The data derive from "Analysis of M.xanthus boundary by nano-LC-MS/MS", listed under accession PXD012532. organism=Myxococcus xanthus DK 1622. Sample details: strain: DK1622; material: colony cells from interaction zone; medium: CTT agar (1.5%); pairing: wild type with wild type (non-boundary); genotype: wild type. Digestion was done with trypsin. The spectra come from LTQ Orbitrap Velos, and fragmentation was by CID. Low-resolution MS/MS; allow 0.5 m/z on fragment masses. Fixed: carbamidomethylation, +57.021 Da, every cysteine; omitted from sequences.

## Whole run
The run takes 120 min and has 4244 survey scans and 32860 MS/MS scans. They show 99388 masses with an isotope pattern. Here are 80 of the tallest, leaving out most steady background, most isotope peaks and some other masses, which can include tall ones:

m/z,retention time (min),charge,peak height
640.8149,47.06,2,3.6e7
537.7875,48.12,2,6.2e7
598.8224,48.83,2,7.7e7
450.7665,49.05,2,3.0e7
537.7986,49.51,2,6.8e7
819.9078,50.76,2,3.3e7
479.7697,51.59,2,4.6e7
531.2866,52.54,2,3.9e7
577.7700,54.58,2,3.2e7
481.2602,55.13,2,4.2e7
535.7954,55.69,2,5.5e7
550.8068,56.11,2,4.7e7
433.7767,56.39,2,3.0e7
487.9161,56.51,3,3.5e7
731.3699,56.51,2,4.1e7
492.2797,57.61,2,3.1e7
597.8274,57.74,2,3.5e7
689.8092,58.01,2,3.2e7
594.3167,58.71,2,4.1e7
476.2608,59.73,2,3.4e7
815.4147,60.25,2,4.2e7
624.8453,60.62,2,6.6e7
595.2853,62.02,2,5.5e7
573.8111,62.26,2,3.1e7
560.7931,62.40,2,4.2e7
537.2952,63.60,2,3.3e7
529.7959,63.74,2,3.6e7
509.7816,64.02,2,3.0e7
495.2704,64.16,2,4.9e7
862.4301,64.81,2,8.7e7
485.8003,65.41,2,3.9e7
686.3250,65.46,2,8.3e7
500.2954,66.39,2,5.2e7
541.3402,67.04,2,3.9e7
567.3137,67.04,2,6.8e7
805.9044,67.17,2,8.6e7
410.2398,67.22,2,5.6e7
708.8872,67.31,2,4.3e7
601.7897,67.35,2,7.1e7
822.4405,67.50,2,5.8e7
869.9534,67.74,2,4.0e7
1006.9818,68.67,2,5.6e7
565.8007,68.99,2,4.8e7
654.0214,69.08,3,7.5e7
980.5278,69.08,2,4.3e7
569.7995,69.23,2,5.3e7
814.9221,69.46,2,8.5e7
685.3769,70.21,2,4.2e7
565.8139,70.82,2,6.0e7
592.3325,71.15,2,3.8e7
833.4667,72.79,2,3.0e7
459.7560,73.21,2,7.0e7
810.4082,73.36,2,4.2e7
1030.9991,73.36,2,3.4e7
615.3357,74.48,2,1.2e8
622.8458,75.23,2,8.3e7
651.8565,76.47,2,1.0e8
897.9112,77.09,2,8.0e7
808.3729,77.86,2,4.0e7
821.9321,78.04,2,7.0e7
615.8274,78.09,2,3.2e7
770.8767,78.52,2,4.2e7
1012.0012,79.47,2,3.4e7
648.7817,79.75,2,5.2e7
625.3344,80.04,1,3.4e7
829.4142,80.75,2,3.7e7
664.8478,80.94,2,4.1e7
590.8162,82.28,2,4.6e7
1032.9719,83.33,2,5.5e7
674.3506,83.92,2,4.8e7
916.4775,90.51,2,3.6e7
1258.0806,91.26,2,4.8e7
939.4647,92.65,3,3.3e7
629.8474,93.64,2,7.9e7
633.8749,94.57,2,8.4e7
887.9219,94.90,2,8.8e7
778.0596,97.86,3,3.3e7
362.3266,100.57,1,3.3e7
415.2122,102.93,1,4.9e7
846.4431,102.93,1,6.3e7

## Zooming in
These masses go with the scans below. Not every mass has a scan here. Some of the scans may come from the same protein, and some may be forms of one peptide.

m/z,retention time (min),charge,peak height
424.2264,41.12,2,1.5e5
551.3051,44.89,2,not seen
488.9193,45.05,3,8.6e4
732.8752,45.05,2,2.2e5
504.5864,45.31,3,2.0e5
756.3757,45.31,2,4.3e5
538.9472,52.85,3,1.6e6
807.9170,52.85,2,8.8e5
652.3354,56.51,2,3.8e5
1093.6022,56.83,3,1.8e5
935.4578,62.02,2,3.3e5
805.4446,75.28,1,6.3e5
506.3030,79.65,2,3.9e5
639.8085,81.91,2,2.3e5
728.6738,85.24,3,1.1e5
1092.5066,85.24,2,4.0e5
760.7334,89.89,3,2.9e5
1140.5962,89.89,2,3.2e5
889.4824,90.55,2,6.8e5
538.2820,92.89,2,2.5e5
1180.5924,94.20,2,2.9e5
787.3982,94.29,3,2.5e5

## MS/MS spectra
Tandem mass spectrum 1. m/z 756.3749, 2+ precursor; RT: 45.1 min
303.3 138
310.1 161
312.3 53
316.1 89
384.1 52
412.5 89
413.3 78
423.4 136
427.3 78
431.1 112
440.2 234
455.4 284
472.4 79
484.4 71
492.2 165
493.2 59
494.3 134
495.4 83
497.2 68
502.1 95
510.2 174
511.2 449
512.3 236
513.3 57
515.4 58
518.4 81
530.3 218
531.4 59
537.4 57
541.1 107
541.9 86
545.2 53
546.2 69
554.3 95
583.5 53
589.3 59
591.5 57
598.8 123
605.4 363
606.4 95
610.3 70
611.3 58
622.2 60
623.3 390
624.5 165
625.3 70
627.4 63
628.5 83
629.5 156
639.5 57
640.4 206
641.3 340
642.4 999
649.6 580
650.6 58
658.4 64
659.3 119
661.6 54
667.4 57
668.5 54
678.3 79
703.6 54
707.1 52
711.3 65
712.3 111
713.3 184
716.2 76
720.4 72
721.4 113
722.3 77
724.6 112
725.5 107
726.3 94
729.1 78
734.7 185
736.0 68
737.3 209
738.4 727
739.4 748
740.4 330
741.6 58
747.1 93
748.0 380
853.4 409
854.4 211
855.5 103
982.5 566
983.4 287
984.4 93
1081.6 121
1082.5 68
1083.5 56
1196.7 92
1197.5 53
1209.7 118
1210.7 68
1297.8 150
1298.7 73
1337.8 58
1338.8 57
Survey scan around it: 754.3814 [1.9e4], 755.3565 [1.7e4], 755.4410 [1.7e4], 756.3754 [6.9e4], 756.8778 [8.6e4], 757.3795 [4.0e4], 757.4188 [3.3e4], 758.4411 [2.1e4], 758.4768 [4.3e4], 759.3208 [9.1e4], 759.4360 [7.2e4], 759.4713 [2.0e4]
Marked peaks:
mz,ion
316.1,b(3)
427.3,y(7)++
431.1,b(4)
440.2,y(3)
494.3,y(4)-NH3
511.2,y(4)
530.3,b(5)
531.4,b(5) M+1
598.8,y(10)++
605.4,b(11)++
622.2,y(5)-H2O
623.3,y(5)-NH3
624.5,y(5)-NH3 M+1
640.4,y(5)
641.3,b(6)-H2O
649.6,y(11)++
659.3,b(6)
737.3,y(6)-NH3
853.4,y(7)
982.5,y(8)
1081.6,y(9)
1082.5,y(9) M+1
1196.7,y(10)
1197.5,y(10) M+1
1209.7,b(11)
1210.7,b(11) M+1
1337.8,b(12)
1338.8,b(12) M+1
Best candidate: TLTDVEVNEAHQR
How sure: almost certain, 99%

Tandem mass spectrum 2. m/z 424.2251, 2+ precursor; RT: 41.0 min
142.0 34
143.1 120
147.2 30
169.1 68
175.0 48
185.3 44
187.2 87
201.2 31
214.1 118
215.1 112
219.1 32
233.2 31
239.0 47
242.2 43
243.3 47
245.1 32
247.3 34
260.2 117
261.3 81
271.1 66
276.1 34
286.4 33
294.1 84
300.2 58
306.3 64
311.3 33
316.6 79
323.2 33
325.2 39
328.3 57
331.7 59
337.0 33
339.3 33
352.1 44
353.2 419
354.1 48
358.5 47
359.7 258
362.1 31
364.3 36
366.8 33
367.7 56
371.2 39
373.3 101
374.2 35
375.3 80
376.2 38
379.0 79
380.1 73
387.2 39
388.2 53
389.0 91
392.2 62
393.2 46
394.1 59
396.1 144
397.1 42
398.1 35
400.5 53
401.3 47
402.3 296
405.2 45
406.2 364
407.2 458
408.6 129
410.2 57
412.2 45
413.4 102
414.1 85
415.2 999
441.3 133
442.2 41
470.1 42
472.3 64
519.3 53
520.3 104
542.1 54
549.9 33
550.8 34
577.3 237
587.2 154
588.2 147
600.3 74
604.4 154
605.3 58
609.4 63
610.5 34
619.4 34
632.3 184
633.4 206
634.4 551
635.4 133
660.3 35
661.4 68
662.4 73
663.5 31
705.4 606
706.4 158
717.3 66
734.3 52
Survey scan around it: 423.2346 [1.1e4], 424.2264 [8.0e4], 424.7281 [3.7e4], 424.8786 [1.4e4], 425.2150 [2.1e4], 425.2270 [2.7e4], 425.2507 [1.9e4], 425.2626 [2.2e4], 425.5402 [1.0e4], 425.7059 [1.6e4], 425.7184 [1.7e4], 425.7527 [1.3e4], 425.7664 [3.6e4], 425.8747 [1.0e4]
Marked peaks:
mz,ion
143.1,b(2)
214.1,b(3)
271.1,b(4)
353.2,y(7)++
389.0,y(8)++
407.2,y(3)
415.2,precursor-H2O++
441.3,b(6)
442.2,b(6) M+1
520.3,y(4)
577.3,y(5)
634.4,y(6)
635.4,y(6) M+1
705.4,y(7)
706.4,y(7) M+1
Best candidate: AAAGGITMR
How sure: almost certain, 99%

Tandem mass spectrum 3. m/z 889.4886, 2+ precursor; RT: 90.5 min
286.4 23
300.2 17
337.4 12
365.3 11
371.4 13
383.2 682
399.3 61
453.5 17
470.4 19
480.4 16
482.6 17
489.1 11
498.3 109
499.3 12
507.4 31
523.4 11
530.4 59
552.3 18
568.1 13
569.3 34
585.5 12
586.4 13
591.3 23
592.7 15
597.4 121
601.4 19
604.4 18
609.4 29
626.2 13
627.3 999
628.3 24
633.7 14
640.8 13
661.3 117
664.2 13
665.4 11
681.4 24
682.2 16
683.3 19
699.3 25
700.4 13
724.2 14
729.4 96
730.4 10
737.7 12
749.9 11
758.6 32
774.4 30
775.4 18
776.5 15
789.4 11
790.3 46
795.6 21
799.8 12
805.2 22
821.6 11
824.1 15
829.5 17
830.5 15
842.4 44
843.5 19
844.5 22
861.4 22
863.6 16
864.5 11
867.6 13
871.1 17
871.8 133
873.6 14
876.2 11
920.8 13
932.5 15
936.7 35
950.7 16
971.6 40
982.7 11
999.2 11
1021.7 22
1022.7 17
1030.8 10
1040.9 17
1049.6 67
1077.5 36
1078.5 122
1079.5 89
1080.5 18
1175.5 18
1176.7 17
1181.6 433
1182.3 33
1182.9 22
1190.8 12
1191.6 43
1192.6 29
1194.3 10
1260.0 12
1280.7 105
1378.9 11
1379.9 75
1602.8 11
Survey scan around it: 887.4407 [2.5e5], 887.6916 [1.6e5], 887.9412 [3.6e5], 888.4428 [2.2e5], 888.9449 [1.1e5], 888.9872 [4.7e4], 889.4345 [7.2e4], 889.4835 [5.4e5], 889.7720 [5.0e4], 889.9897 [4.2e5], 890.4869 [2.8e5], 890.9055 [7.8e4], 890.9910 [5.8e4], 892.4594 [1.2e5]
Marked peaks:
mz,ion
399.3,b(4)
498.3,b(5)
499.3,b(5) M+1
569.3,a(6)
591.3,y(10)++
597.4,b(6)
681.4,y(12)-H2O++
729.4,y(6)
730.4,y(6) M+1
842.4,y(7)
843.5,y(7) M+1
936.7,b(9)
971.6,y(8)
1021.7,a(10)
1049.6,b(10)
1181.6,y(10)
1280.7,y(11)
1379.9,y(12)
Best candidate: DLAVVVPLELPNDEVR
How sure: almost certain, 99%

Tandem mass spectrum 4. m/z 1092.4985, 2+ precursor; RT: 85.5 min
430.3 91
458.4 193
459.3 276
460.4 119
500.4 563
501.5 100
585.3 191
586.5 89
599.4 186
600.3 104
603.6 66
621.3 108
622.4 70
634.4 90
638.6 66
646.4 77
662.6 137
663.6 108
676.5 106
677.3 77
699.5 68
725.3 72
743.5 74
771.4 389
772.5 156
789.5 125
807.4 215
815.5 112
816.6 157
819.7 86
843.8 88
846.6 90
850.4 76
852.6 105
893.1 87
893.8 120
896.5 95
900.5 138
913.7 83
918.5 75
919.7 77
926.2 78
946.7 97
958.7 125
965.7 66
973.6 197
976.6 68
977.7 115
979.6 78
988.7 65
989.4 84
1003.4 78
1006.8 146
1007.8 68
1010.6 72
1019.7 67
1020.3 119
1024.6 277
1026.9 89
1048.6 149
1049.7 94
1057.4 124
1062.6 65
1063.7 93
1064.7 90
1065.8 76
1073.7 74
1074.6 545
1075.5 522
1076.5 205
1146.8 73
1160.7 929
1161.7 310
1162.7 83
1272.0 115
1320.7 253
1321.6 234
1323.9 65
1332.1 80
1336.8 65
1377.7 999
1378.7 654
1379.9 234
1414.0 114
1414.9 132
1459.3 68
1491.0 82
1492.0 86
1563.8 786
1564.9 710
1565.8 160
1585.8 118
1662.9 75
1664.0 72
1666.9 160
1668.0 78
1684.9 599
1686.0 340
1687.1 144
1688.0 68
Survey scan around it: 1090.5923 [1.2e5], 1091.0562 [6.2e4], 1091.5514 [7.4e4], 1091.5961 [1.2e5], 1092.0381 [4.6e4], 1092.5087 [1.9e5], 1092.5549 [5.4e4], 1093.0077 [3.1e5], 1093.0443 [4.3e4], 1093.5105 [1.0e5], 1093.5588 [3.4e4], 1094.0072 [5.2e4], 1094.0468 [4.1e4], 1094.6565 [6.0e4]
Marked peaks:
mz,ion
500.4,y(4)
501.5,y(4) M+1
599.4,y(5)
603.6,b(6)-H2O
621.3,b(6)
771.4,y(7)
772.5,y(7) M+1
789.5,b(7)-H2O
807.4,b(7)
846.6,b(8)-H2O
900.5,y(8)
926.2,y(16)++
1024.6,b(9)
1063.7,y(9)
1160.7,y(10)
1161.7,y(10) M+1
1320.7,y(11)
1321.6,y(11) M+1
1377.7,y(12)
1378.7,y(12) M+1
1563.8,y(13)
1564.9,y(13) M+1
1585.8,b(14)
1662.9,y(14)
1664.0,y(14) M+1
1666.9,b(15)-H2O
1668.0,b(15)-H2O M+1
1684.9,b(15)
1686.0,b(15) M+1
Best candidate: GYLSTVWGCPYEGDVPVER
How sure: highly likely, 90%

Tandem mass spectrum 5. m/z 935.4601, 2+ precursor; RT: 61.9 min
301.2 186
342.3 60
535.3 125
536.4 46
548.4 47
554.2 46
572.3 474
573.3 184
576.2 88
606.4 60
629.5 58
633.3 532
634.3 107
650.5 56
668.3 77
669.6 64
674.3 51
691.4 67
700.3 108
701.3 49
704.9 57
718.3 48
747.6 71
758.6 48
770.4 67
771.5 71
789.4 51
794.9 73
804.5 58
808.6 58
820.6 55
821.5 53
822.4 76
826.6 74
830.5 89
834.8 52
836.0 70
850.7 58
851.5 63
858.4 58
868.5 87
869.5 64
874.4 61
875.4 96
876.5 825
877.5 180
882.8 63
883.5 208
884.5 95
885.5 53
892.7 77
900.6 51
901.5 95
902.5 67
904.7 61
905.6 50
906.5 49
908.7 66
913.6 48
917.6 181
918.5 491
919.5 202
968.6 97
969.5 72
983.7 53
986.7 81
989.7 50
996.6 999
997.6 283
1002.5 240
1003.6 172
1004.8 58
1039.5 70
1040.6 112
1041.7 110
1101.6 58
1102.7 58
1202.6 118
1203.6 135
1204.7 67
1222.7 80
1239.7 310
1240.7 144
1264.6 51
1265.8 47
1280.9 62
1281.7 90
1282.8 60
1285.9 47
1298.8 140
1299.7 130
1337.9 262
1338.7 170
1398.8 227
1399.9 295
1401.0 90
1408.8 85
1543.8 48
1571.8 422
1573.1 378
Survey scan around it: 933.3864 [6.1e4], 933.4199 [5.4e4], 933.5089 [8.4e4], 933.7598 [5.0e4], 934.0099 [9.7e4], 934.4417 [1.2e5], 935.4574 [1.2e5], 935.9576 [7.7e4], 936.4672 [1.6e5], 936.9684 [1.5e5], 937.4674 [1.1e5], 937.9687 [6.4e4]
Marked peaks:
mz,ion
554.2,y(5)-H2O
572.3,y(5)
573.3,y(5) M+1
650.5,b(7)-H2O
668.3,b(7)
700.3,y(7)
701.3,y(7) M+1
868.5,b(9)
883.5,y(9)-H2O
884.5,y(9)-H2O M+1
901.5,y(9)
902.5,y(9) M+1
1002.5,y(10)
1003.6,y(10) M+1
1101.6,y(11)
1202.6,y(12)
1281.7,b(14)-NH3
1282.8,b(14)-NH3 M+1
1298.8,b(14)
1299.7,b(14) M+1
1398.8,y(14)
Best candidate: VGDEAPVTVTSNGAPGGWR
How sure: highly likely, 90%

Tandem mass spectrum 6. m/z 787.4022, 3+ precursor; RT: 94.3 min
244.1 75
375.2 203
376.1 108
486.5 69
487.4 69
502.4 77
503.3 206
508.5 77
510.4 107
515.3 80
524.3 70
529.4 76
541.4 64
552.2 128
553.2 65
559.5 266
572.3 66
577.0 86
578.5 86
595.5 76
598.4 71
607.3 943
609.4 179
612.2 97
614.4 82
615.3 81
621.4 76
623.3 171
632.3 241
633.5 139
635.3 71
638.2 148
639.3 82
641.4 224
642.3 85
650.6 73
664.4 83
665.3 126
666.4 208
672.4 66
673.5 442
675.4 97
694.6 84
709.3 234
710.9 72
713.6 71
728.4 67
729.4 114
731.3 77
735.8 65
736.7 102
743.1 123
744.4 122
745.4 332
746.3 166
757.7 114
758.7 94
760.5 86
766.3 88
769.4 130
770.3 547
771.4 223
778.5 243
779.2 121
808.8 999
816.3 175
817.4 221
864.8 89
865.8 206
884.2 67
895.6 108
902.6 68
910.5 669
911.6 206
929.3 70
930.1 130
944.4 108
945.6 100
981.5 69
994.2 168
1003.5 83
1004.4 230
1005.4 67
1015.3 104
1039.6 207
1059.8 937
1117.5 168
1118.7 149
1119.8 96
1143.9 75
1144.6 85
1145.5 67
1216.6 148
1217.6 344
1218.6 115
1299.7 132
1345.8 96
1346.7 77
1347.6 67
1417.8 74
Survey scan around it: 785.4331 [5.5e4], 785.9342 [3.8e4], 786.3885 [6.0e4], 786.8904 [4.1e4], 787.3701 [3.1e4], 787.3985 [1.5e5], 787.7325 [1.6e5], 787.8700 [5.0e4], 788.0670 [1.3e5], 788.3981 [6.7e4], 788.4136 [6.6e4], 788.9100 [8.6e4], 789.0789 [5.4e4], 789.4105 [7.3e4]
Marked peaks:
mz,ion
244.1,y(2)
375.2,y(3)
503.3,y(4)
508.5,y(9)++
559.5,b(11)++
632.3,y(5)
635.3,b(6)
664.4,b(13)-H2O++ or a(7)
673.5,b(13)++
709.3,b(14)++
728.4,y(6)-NH3
745.4,y(6)
746.3,y(6) M+1
778.5,y(14)++
808.8,b(16)++
816.3,y(7)
944.4,y(8)
1004.4,b(10)
1005.4,b(10) M+1
1117.5,b(11)
1118.7,b(11) M+1
1144.6,y(10)
1145.5,y(10) M+1
1216.6,b(12)
1345.8,b(13)
1346.7,b(13) M+1
Best candidate: YPDTASGLQALVEAQALEQMPK
How sure: almost certain, 99%

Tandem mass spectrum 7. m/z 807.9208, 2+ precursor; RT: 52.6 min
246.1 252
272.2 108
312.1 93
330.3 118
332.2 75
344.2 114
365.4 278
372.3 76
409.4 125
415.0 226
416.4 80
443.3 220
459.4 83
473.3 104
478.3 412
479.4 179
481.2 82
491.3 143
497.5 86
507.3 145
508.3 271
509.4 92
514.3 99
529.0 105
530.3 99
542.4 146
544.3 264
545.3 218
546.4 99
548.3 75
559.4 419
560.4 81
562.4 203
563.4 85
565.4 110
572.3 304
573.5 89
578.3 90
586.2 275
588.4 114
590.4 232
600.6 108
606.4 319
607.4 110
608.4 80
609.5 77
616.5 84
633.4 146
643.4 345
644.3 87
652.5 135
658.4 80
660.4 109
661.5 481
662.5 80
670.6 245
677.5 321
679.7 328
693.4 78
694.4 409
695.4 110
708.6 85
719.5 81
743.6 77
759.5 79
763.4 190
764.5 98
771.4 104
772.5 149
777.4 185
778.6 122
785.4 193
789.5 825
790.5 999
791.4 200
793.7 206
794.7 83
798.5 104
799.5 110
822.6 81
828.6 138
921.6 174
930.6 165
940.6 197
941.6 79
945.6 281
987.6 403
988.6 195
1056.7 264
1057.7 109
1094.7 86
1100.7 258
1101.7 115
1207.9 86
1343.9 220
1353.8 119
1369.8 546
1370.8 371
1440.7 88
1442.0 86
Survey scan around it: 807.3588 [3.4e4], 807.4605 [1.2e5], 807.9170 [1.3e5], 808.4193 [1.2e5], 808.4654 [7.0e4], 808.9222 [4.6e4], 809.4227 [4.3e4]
Marked peaks:
mz,ion
272.2,y(2)
409.4,y(3)
416.4,b(5)
491.3,y(4)-NH3
508.3,y(4)
509.4,y(4) M+1
677.5,y(6)-NH3
679.7,y(13)++
694.4,y(6)
695.4,y(6) M+1
772.5,y(15)++
793.7,y(7)
794.7,y(7) M+1
822.6,b(9)
921.6,b(10)
930.6,y(8)
987.6,y(9)
988.6,y(9) M+1
1100.7,y(10)
1101.7,y(10) M+1
1343.9,b(14)
1440.7,b(15)
Best candidate: AADGTVLGHVGEVHPR
How sure: almost certain, 99%

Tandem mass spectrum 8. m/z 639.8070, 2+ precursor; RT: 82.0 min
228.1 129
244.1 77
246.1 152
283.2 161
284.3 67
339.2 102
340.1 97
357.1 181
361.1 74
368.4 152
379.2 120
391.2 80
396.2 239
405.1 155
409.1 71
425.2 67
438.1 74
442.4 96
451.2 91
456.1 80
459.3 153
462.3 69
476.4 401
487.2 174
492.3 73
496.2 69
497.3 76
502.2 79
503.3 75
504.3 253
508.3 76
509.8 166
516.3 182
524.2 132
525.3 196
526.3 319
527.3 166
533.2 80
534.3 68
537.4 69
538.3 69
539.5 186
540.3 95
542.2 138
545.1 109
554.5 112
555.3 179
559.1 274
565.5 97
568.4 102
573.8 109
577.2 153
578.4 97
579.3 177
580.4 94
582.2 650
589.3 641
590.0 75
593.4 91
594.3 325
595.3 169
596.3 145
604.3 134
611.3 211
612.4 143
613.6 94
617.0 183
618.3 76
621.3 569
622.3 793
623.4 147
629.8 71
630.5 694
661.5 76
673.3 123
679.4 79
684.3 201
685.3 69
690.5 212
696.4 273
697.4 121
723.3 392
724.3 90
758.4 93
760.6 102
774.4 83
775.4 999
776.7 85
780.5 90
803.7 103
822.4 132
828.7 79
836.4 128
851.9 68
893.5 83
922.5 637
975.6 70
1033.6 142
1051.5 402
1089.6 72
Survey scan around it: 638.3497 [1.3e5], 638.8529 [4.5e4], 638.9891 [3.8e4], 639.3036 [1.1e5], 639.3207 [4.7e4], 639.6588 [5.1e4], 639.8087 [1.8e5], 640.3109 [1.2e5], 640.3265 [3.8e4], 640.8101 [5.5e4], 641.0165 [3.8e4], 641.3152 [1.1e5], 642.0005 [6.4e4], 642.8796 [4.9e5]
Marked peaks:
mz,ion
228.1,b(2)
246.1,y(2)
339.2,b(3)-H2O
357.1,b(3)
361.1,y(3)
476.4,y(4)
487.2,b(4)-NH3
504.3,b(4)
526.3,y(8)++
589.3,y(5)
630.5,precursor-H2O++
673.3,b(5)-NH3
775.4,y(6)
922.5,y(7)
1051.5,y(8)
Best candidate: LNEFWLDDAR
How sure: almost certain, 99%

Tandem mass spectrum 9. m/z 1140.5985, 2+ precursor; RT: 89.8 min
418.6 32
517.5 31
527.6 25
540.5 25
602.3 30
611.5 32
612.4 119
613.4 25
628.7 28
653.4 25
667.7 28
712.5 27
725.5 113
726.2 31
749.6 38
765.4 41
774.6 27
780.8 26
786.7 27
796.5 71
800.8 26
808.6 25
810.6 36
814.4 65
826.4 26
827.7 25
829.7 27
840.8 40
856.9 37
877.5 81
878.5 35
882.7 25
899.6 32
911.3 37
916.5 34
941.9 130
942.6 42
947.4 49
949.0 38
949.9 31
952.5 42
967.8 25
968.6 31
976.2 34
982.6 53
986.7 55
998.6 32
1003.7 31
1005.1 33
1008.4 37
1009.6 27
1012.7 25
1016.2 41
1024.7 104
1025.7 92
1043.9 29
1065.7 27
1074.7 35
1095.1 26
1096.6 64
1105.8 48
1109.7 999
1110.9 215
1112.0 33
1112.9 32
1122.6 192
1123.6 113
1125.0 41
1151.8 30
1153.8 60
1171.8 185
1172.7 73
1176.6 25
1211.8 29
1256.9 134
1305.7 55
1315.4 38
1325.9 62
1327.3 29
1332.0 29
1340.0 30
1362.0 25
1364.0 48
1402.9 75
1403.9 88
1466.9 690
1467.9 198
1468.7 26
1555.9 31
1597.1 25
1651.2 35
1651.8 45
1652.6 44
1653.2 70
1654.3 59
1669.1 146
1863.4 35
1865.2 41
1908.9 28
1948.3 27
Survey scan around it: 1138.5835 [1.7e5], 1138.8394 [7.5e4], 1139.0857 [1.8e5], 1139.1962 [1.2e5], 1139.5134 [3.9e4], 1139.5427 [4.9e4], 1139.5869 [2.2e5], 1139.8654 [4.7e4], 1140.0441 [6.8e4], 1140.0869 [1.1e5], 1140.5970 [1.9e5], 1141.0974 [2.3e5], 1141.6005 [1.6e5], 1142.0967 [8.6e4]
Marked peaks:
mz,ion
611.5,b(6)-NH3
612.4,y(5)
613.4,y(5) M+1
725.5,y(6)
796.5,b(8)-H2O
814.4,b(8)
840.8,y(7)
941.9,y(8)
1012.7,y(9)
1024.7,b(10)
1109.7,y(10)
1110.9,y(10) M+1
1153.8,b(11)-H2O
1171.8,b(11)
1172.7,b(11) M+1
1256.9,y(11)
1466.9,y(13)
1467.9,y(13) M+1
1555.9,b(15)
1653.2,y(15)
1654.3,y(15) M+1
1669.1,b(16)
1865.2,b(18)
Best candidate: AEELGQGEPLFPATDLPVIQR
How sure: almost certain, 99%

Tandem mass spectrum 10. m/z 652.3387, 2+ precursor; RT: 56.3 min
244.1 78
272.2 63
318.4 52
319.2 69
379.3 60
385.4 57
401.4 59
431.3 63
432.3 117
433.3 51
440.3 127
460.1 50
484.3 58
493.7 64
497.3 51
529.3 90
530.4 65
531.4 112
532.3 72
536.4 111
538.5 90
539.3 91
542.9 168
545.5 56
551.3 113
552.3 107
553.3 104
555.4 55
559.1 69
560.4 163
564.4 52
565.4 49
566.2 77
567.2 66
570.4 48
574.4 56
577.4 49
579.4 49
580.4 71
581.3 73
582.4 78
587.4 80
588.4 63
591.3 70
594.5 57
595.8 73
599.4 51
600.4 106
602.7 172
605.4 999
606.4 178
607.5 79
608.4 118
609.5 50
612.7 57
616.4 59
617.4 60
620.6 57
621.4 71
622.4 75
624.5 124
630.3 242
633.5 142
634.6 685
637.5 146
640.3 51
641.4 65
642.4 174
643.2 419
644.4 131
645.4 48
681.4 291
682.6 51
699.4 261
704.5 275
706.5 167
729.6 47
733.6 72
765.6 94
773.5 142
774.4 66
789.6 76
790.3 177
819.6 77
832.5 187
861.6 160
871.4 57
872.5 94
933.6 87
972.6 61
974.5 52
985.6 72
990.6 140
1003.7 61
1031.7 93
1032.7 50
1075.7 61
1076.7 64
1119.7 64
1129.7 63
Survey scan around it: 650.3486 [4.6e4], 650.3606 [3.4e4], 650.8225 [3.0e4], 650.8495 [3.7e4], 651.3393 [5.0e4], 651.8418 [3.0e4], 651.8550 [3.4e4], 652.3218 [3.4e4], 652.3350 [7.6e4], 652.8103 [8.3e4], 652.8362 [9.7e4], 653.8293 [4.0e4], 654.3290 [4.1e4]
Marked peaks:
mz,ion
379.3,y(3)
560.4,y(10)++
582.4,b(6)-H2O
600.4,b(6)
605.4,y(5)
606.4,y(5) M+1
643.2,precursor-H2O++
681.4,b(7)-H2O
682.6,b(7)-H2O M+1
699.4,b(7)
704.5,y(6)
832.5,y(7)
933.6,y(8)
972.6,y(9)-H2O
990.6,y(9)
1119.7,y(10)
1129.7,b(11)
Best candidate: LAEGTQVPEGFR
How sure: almost certain, 99%

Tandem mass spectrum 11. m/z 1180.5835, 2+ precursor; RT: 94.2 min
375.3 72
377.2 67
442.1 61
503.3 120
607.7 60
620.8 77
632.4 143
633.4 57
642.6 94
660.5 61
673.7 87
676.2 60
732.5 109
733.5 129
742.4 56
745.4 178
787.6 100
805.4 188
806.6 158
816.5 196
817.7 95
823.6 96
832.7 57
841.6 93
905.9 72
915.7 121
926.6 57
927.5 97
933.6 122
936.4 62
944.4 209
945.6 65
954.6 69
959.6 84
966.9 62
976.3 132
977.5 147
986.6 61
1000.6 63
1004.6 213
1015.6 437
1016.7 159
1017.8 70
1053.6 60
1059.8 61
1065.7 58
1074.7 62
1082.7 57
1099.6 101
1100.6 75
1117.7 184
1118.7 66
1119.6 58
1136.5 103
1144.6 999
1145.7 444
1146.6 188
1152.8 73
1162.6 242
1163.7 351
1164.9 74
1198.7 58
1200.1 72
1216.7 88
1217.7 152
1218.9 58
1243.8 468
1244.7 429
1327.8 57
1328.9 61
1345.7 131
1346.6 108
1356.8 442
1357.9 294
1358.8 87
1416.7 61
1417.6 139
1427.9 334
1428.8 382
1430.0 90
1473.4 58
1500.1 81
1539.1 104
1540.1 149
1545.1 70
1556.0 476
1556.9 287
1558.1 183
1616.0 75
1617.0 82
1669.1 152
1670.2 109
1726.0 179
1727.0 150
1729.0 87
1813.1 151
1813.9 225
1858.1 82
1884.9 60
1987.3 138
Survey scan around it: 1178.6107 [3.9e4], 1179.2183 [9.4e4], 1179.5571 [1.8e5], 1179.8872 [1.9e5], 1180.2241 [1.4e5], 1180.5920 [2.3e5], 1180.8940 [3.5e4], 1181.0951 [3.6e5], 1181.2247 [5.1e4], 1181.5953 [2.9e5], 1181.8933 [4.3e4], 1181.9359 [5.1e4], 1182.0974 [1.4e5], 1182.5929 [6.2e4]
Same neutral mass as scan 6, in a different charge state and at about the same time. Shared peaks include that scan's b(13), y(3), y(4), y(5), y(6), y(7), y(8) and y(10).
Marked peaks:
mz,ion
375.3,y(3)
503.3,y(4)
632.4,y(5)
633.4,y(5) M+1
745.4,y(6)
787.6,b(8)-H2O
805.4,b(8)
816.5,y(7)
817.7,y(7) M+1
926.6,y(8)-H2O
927.5,y(8)-NH3
933.6,b(9) or y(18)-H2O++
944.4,y(8)
945.6,y(8) M+1
986.6,b(10)-H2O
1004.6,b(10)
1015.6,y(9)
1016.7,y(9) M+1
1099.6,b(11)-H2O
1117.7,b(11)
1118.7,b(11) M+1
1144.6,y(10)
1145.7,y(10) M+1
1198.7,b(12)-H2O
1216.7,b(12)
1243.8,y(11)
1244.7,y(11) M+1
1327.8,b(13)-H2O
1345.7,b(13)
1346.6,b(13) M+1
1356.8,y(12)
1357.9,y(12) M+1
1416.7,b(14)
1427.9,y(13)
1545.1,b(15)
1556.0,y(14)
1556.9,y(14) M+1
1616.0,b(16)
1617.0,b(16) M+1
1669.1,y(15)
1670.2,y(15) M+1
1726.0,y(16)
1727.0,y(16) M+1
1729.0,b(17)
1813.1,y(17)
1858.1,b(18)
Best candidate: YPDTASGLQALVEAQALEQMPK
How sure: highly likely, 90%

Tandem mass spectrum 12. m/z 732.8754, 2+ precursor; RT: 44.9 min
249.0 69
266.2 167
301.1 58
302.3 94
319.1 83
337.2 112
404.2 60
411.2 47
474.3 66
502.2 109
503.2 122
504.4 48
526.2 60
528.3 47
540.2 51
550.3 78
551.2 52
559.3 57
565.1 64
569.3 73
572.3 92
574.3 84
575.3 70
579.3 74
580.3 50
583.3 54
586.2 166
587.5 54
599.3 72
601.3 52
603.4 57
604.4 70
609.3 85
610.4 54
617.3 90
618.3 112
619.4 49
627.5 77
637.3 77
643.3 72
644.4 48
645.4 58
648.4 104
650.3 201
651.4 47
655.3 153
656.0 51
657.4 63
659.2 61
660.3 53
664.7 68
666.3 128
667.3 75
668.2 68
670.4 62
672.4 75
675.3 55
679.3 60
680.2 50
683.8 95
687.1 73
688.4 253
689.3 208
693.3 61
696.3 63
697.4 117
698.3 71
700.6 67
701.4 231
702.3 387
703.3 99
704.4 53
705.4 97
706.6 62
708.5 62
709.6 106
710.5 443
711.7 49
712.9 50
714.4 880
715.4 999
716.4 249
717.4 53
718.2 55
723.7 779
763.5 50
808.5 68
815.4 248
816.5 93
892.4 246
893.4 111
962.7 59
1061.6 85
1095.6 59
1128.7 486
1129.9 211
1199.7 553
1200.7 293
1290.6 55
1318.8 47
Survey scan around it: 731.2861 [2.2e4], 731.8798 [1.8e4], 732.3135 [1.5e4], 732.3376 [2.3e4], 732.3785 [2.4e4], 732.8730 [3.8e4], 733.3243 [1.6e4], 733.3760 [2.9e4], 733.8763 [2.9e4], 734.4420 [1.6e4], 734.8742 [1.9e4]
Marked peaks:
mz,ion
266.2,b(2)
319.1,b(3)-H2O
337.2,b(3)
404.2,y(3)
503.2,y(4)
574.3,y(5)
645.4,y(6)
650.3,b(6)
651.4,b(6) M+1
655.3,y(13)-H2O++
702.3,y(7)
703.3,y(7) M+1
723.7,precursor-H2O++
763.5,b(7)
815.4,y(8)
816.5,y(8) M+1
1061.6,b(11)
1128.7,y(11)
1199.7,y(12)
1200.7,y(12) M+1
1290.6,a(13)
1318.8,b(13)
Best candidate: HQAPTDIGAAVQEK
How sure: almost certain, 99%

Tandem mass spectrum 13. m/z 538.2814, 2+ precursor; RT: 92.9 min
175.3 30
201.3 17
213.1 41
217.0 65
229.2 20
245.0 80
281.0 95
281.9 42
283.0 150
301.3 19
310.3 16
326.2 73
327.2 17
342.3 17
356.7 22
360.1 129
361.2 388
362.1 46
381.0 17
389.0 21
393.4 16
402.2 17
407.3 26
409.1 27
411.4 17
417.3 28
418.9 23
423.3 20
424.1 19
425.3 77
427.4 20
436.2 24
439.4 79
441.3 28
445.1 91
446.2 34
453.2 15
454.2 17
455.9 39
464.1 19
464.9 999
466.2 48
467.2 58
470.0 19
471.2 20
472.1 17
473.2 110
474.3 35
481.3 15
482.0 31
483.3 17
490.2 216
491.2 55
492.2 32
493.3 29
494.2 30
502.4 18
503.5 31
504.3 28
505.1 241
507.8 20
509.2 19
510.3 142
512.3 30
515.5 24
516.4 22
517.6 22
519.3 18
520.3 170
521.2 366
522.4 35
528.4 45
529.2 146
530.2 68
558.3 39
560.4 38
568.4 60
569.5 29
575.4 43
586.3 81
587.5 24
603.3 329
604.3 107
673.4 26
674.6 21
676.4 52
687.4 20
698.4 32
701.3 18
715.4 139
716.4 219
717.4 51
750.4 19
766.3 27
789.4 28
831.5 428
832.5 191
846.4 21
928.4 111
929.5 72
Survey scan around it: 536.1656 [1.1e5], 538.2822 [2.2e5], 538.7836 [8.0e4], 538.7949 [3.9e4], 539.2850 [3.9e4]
Marked peaks:
mz,ion
217.0,a(2)
245.0,b(2)
360.1,b(3)
361.2,y(2)
362.1,y(2) M+1
464.9,y(7)++
473.2,b(4)
474.3,b(4) M+1
490.2,y(3)
491.2,y(3) M+1
529.2,precursor-H2O++
558.3,a(5)
568.4,b(5)-H2O
569.5,b(5)-H2O M+1
586.3,b(5)
587.5,b(5) M+1
603.3,y(4)
604.3,y(4) M+1
698.4,y(5)-H2O
715.4,b(6)
716.4,y(5)
717.4,y(5) M+1
831.5,y(6)
832.5,y(6) M+1
928.4,y(7)
929.5,y(7) M+1
Best candidate: FPDLLEWR
How sure: almost certain, 99%

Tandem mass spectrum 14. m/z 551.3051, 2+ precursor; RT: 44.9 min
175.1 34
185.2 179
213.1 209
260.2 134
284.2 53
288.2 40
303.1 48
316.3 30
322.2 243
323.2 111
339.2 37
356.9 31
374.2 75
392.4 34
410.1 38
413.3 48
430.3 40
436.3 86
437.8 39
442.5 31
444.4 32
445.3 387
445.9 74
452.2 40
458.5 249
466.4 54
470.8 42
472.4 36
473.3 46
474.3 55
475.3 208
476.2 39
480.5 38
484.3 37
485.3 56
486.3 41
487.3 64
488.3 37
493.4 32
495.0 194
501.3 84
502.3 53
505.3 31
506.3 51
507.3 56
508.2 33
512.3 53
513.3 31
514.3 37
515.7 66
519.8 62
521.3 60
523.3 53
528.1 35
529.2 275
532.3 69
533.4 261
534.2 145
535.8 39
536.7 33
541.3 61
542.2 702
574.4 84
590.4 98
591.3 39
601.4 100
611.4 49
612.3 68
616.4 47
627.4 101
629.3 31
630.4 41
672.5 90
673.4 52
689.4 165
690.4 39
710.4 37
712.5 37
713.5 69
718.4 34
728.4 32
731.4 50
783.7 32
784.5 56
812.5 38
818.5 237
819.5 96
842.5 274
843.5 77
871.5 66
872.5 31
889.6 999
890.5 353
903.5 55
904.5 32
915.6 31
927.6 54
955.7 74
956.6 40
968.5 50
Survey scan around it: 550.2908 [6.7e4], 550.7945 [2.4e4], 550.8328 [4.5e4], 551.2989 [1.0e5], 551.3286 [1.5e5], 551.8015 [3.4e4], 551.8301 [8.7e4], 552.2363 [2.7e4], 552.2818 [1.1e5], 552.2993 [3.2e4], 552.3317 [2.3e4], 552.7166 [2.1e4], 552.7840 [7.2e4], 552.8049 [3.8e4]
Marked peaks:
mz,ion
175.1,y(1)
185.2,a(2)
213.1,b(2)
284.2,b(3)
303.1,y(2)
374.2,y(3)
413.3,b(4)
436.3,y(8)-H2O++
445.3,y(8)++
475.3,y(4)
476.2,y(4) M+1
542.2,precursor-H2O++
574.4,y(5)
627.4,b(6)
672.5,y(6)-NH3
673.4,y(6)-NH3 M+1
689.4,y(6)
690.4,y(6) M+1
710.4,b(7)-H2O
728.4,b(7)
818.5,y(7)
819.5,y(7) M+1
871.5,y(8)-H2O
889.6,y(8)
890.5,y(8) M+1
927.6,b(9)
Best candidate: VLAEDVTAQR
How sure: highly likely, 90%

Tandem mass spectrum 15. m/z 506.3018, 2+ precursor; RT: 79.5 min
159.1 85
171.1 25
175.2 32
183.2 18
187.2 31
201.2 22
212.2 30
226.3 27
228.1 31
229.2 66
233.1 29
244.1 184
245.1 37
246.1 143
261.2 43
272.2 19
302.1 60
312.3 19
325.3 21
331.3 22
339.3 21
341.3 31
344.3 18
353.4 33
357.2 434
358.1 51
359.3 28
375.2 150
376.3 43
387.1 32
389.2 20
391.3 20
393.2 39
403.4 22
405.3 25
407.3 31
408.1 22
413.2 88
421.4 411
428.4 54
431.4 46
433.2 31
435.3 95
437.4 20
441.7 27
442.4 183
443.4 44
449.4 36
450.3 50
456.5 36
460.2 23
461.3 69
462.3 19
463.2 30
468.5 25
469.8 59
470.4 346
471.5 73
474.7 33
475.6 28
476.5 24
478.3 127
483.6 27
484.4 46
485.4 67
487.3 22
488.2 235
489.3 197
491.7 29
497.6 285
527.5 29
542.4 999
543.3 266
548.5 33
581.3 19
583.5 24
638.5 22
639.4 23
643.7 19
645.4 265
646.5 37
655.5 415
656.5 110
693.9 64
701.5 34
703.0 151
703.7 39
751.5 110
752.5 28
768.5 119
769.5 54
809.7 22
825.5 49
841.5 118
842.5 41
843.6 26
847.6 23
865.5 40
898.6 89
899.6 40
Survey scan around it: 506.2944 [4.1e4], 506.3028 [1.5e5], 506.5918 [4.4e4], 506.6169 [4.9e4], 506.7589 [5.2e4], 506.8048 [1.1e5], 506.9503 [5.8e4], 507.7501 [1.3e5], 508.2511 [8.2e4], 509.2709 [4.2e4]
Marked peaks:
mz,ion
159.1,W immonium
171.1,b(2)
244.1,y(2)
357.2,b(3)
358.1,b(3) M+1
421.4,y(7)++
442.4,a(4)
470.4,b(4)
471.5,b(4) M+1
485.4,y(4)
497.6,precursor-H2O++
542.4,y(5)
543.3,y(5) M+1
655.5,y(6)
656.5,y(6) M+1
751.5,b(7)-NH3
752.5,b(7)-NH3 M+1
768.5,b(7)
769.5,b(7) M+1
841.5,y(7)
842.5,y(7) M+1
847.6,b(8)-H2O
865.5,b(8)
898.6,y(8)
899.6,y(8) M+1
Best candidate: LGWLGQLPK
How sure: almost certain, 99%

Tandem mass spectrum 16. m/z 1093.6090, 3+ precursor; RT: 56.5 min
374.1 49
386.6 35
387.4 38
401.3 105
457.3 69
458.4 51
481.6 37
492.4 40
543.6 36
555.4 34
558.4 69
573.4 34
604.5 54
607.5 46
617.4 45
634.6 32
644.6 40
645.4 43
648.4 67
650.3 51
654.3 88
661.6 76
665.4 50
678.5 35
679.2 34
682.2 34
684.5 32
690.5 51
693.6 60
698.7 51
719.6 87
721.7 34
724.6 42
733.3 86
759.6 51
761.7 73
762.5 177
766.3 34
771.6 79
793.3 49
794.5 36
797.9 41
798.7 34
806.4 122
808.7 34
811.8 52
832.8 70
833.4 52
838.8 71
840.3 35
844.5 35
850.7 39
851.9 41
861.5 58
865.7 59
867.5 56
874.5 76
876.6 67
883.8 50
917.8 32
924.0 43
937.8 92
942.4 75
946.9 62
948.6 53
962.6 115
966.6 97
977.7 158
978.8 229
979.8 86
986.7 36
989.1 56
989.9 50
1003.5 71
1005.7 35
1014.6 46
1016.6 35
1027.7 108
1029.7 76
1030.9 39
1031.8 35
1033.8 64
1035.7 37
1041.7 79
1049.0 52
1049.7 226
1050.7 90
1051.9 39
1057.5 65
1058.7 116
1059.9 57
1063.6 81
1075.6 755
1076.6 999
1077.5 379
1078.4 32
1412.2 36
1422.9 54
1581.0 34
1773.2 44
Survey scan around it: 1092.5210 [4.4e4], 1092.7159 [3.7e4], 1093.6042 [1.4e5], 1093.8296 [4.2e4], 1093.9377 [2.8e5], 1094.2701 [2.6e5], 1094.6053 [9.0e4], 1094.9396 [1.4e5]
Marked peaks: no ion series assigned
Best candidate: none found

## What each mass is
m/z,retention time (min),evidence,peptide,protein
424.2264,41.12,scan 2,AAAGGITMR,rpsB
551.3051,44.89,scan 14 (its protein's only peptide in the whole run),VLAEDVTAQR,moeA (rests on one peptide)
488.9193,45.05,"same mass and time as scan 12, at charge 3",HQAPTDIGAAVQEK,GST N-terminal domain-containing protein (Q1CXG6)
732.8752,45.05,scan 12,HQAPTDIGAAVQEK,GST N-terminal domain-containing protein (Q1CXG6)
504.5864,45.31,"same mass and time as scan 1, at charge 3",TLTDVEVNEAHQR,pheT
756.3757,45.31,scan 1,TLTDVEVNEAHQR,pheT
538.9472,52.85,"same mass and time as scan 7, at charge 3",AADGTVLGHVGEVHPR,pheT
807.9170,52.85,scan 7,AADGTVLGHVGEVHPR,pheT
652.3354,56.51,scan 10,LAEGTQVPEGFR,DUF4340 domain-containing protein (Q1DF57)
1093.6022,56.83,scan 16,unlabelled,-
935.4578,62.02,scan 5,VGDEAPVTVTSNGAPGGWR,DUF4340 domain-containing protein (Q1DF57)
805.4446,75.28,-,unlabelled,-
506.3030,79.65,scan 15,LGWLGQLPK,Hydroxymethylglutaryl-CoA lyase (Q1D5Y8)
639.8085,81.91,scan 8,LNEFWLDDAR,DUF4340 domain-containing protein (Q1DF57)
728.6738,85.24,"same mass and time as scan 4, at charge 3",GYLSTVWGCPYEGDVPVER,Hydroxymethylglutaryl-CoA lyase (Q1D5Y8)
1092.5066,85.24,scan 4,GYLSTVWGCPYEGDVPVER,Hydroxymethylglutaryl-CoA lyase (Q1D5Y8)
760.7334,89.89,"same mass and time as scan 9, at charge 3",AEELGQGEPLFPATDLPVIQR,GST N-terminal domain-containing protein (Q1CXG6)
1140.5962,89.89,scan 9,AEELGQGEPLFPATDLPVIQR,GST N-terminal domain-containing protein (Q1CXG6)
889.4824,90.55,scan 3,DLAVVVPLELPNDEVR,pheT
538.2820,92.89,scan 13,FPDLLEWR,GST N-terminal domain-containing protein (Q1CXG6)
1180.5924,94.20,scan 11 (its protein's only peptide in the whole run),YPDTASGLQALVEAQALEQMPK,Type II secretion system core protein G (A0AAE6FYP5) (rests on one peptide)
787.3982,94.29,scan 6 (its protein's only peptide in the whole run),YPDTASGLQALVEAQALEQMPK,Type II secretion system core protein G (A0AAE6FYP5) (rests on one peptide)

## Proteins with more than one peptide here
- Scans 1, 3 and 7: 3 peptides of Phenylalanine--tRNA ligase beta subunit (pheT, Q1D6D9). These scans cover residues 671-686, 729-744 and 788-800 of its 815 residues.
- Scans 4 and 15: 2 peptides of Hydroxymethylglutaryl-CoA lyase (MXAN_3753, Q1D5Y8). These scans cover residues 12-20 and 155-173 of its 325 residues.
- Scans 5, 8 and 10: 3 peptides of DUF4340 domain-containing protein (MXAN_0446, Q1DF57). These scans cover residues 111-120 and 196-226 of its 465 residues.
- Scans 9, 12 and 13: 3 peptides of GST N-terminal domain-containing protein (MXAN_6790, Q1CXG6). These scans cover residues 85-105, 163-176 and 239-246 of its 256 residues.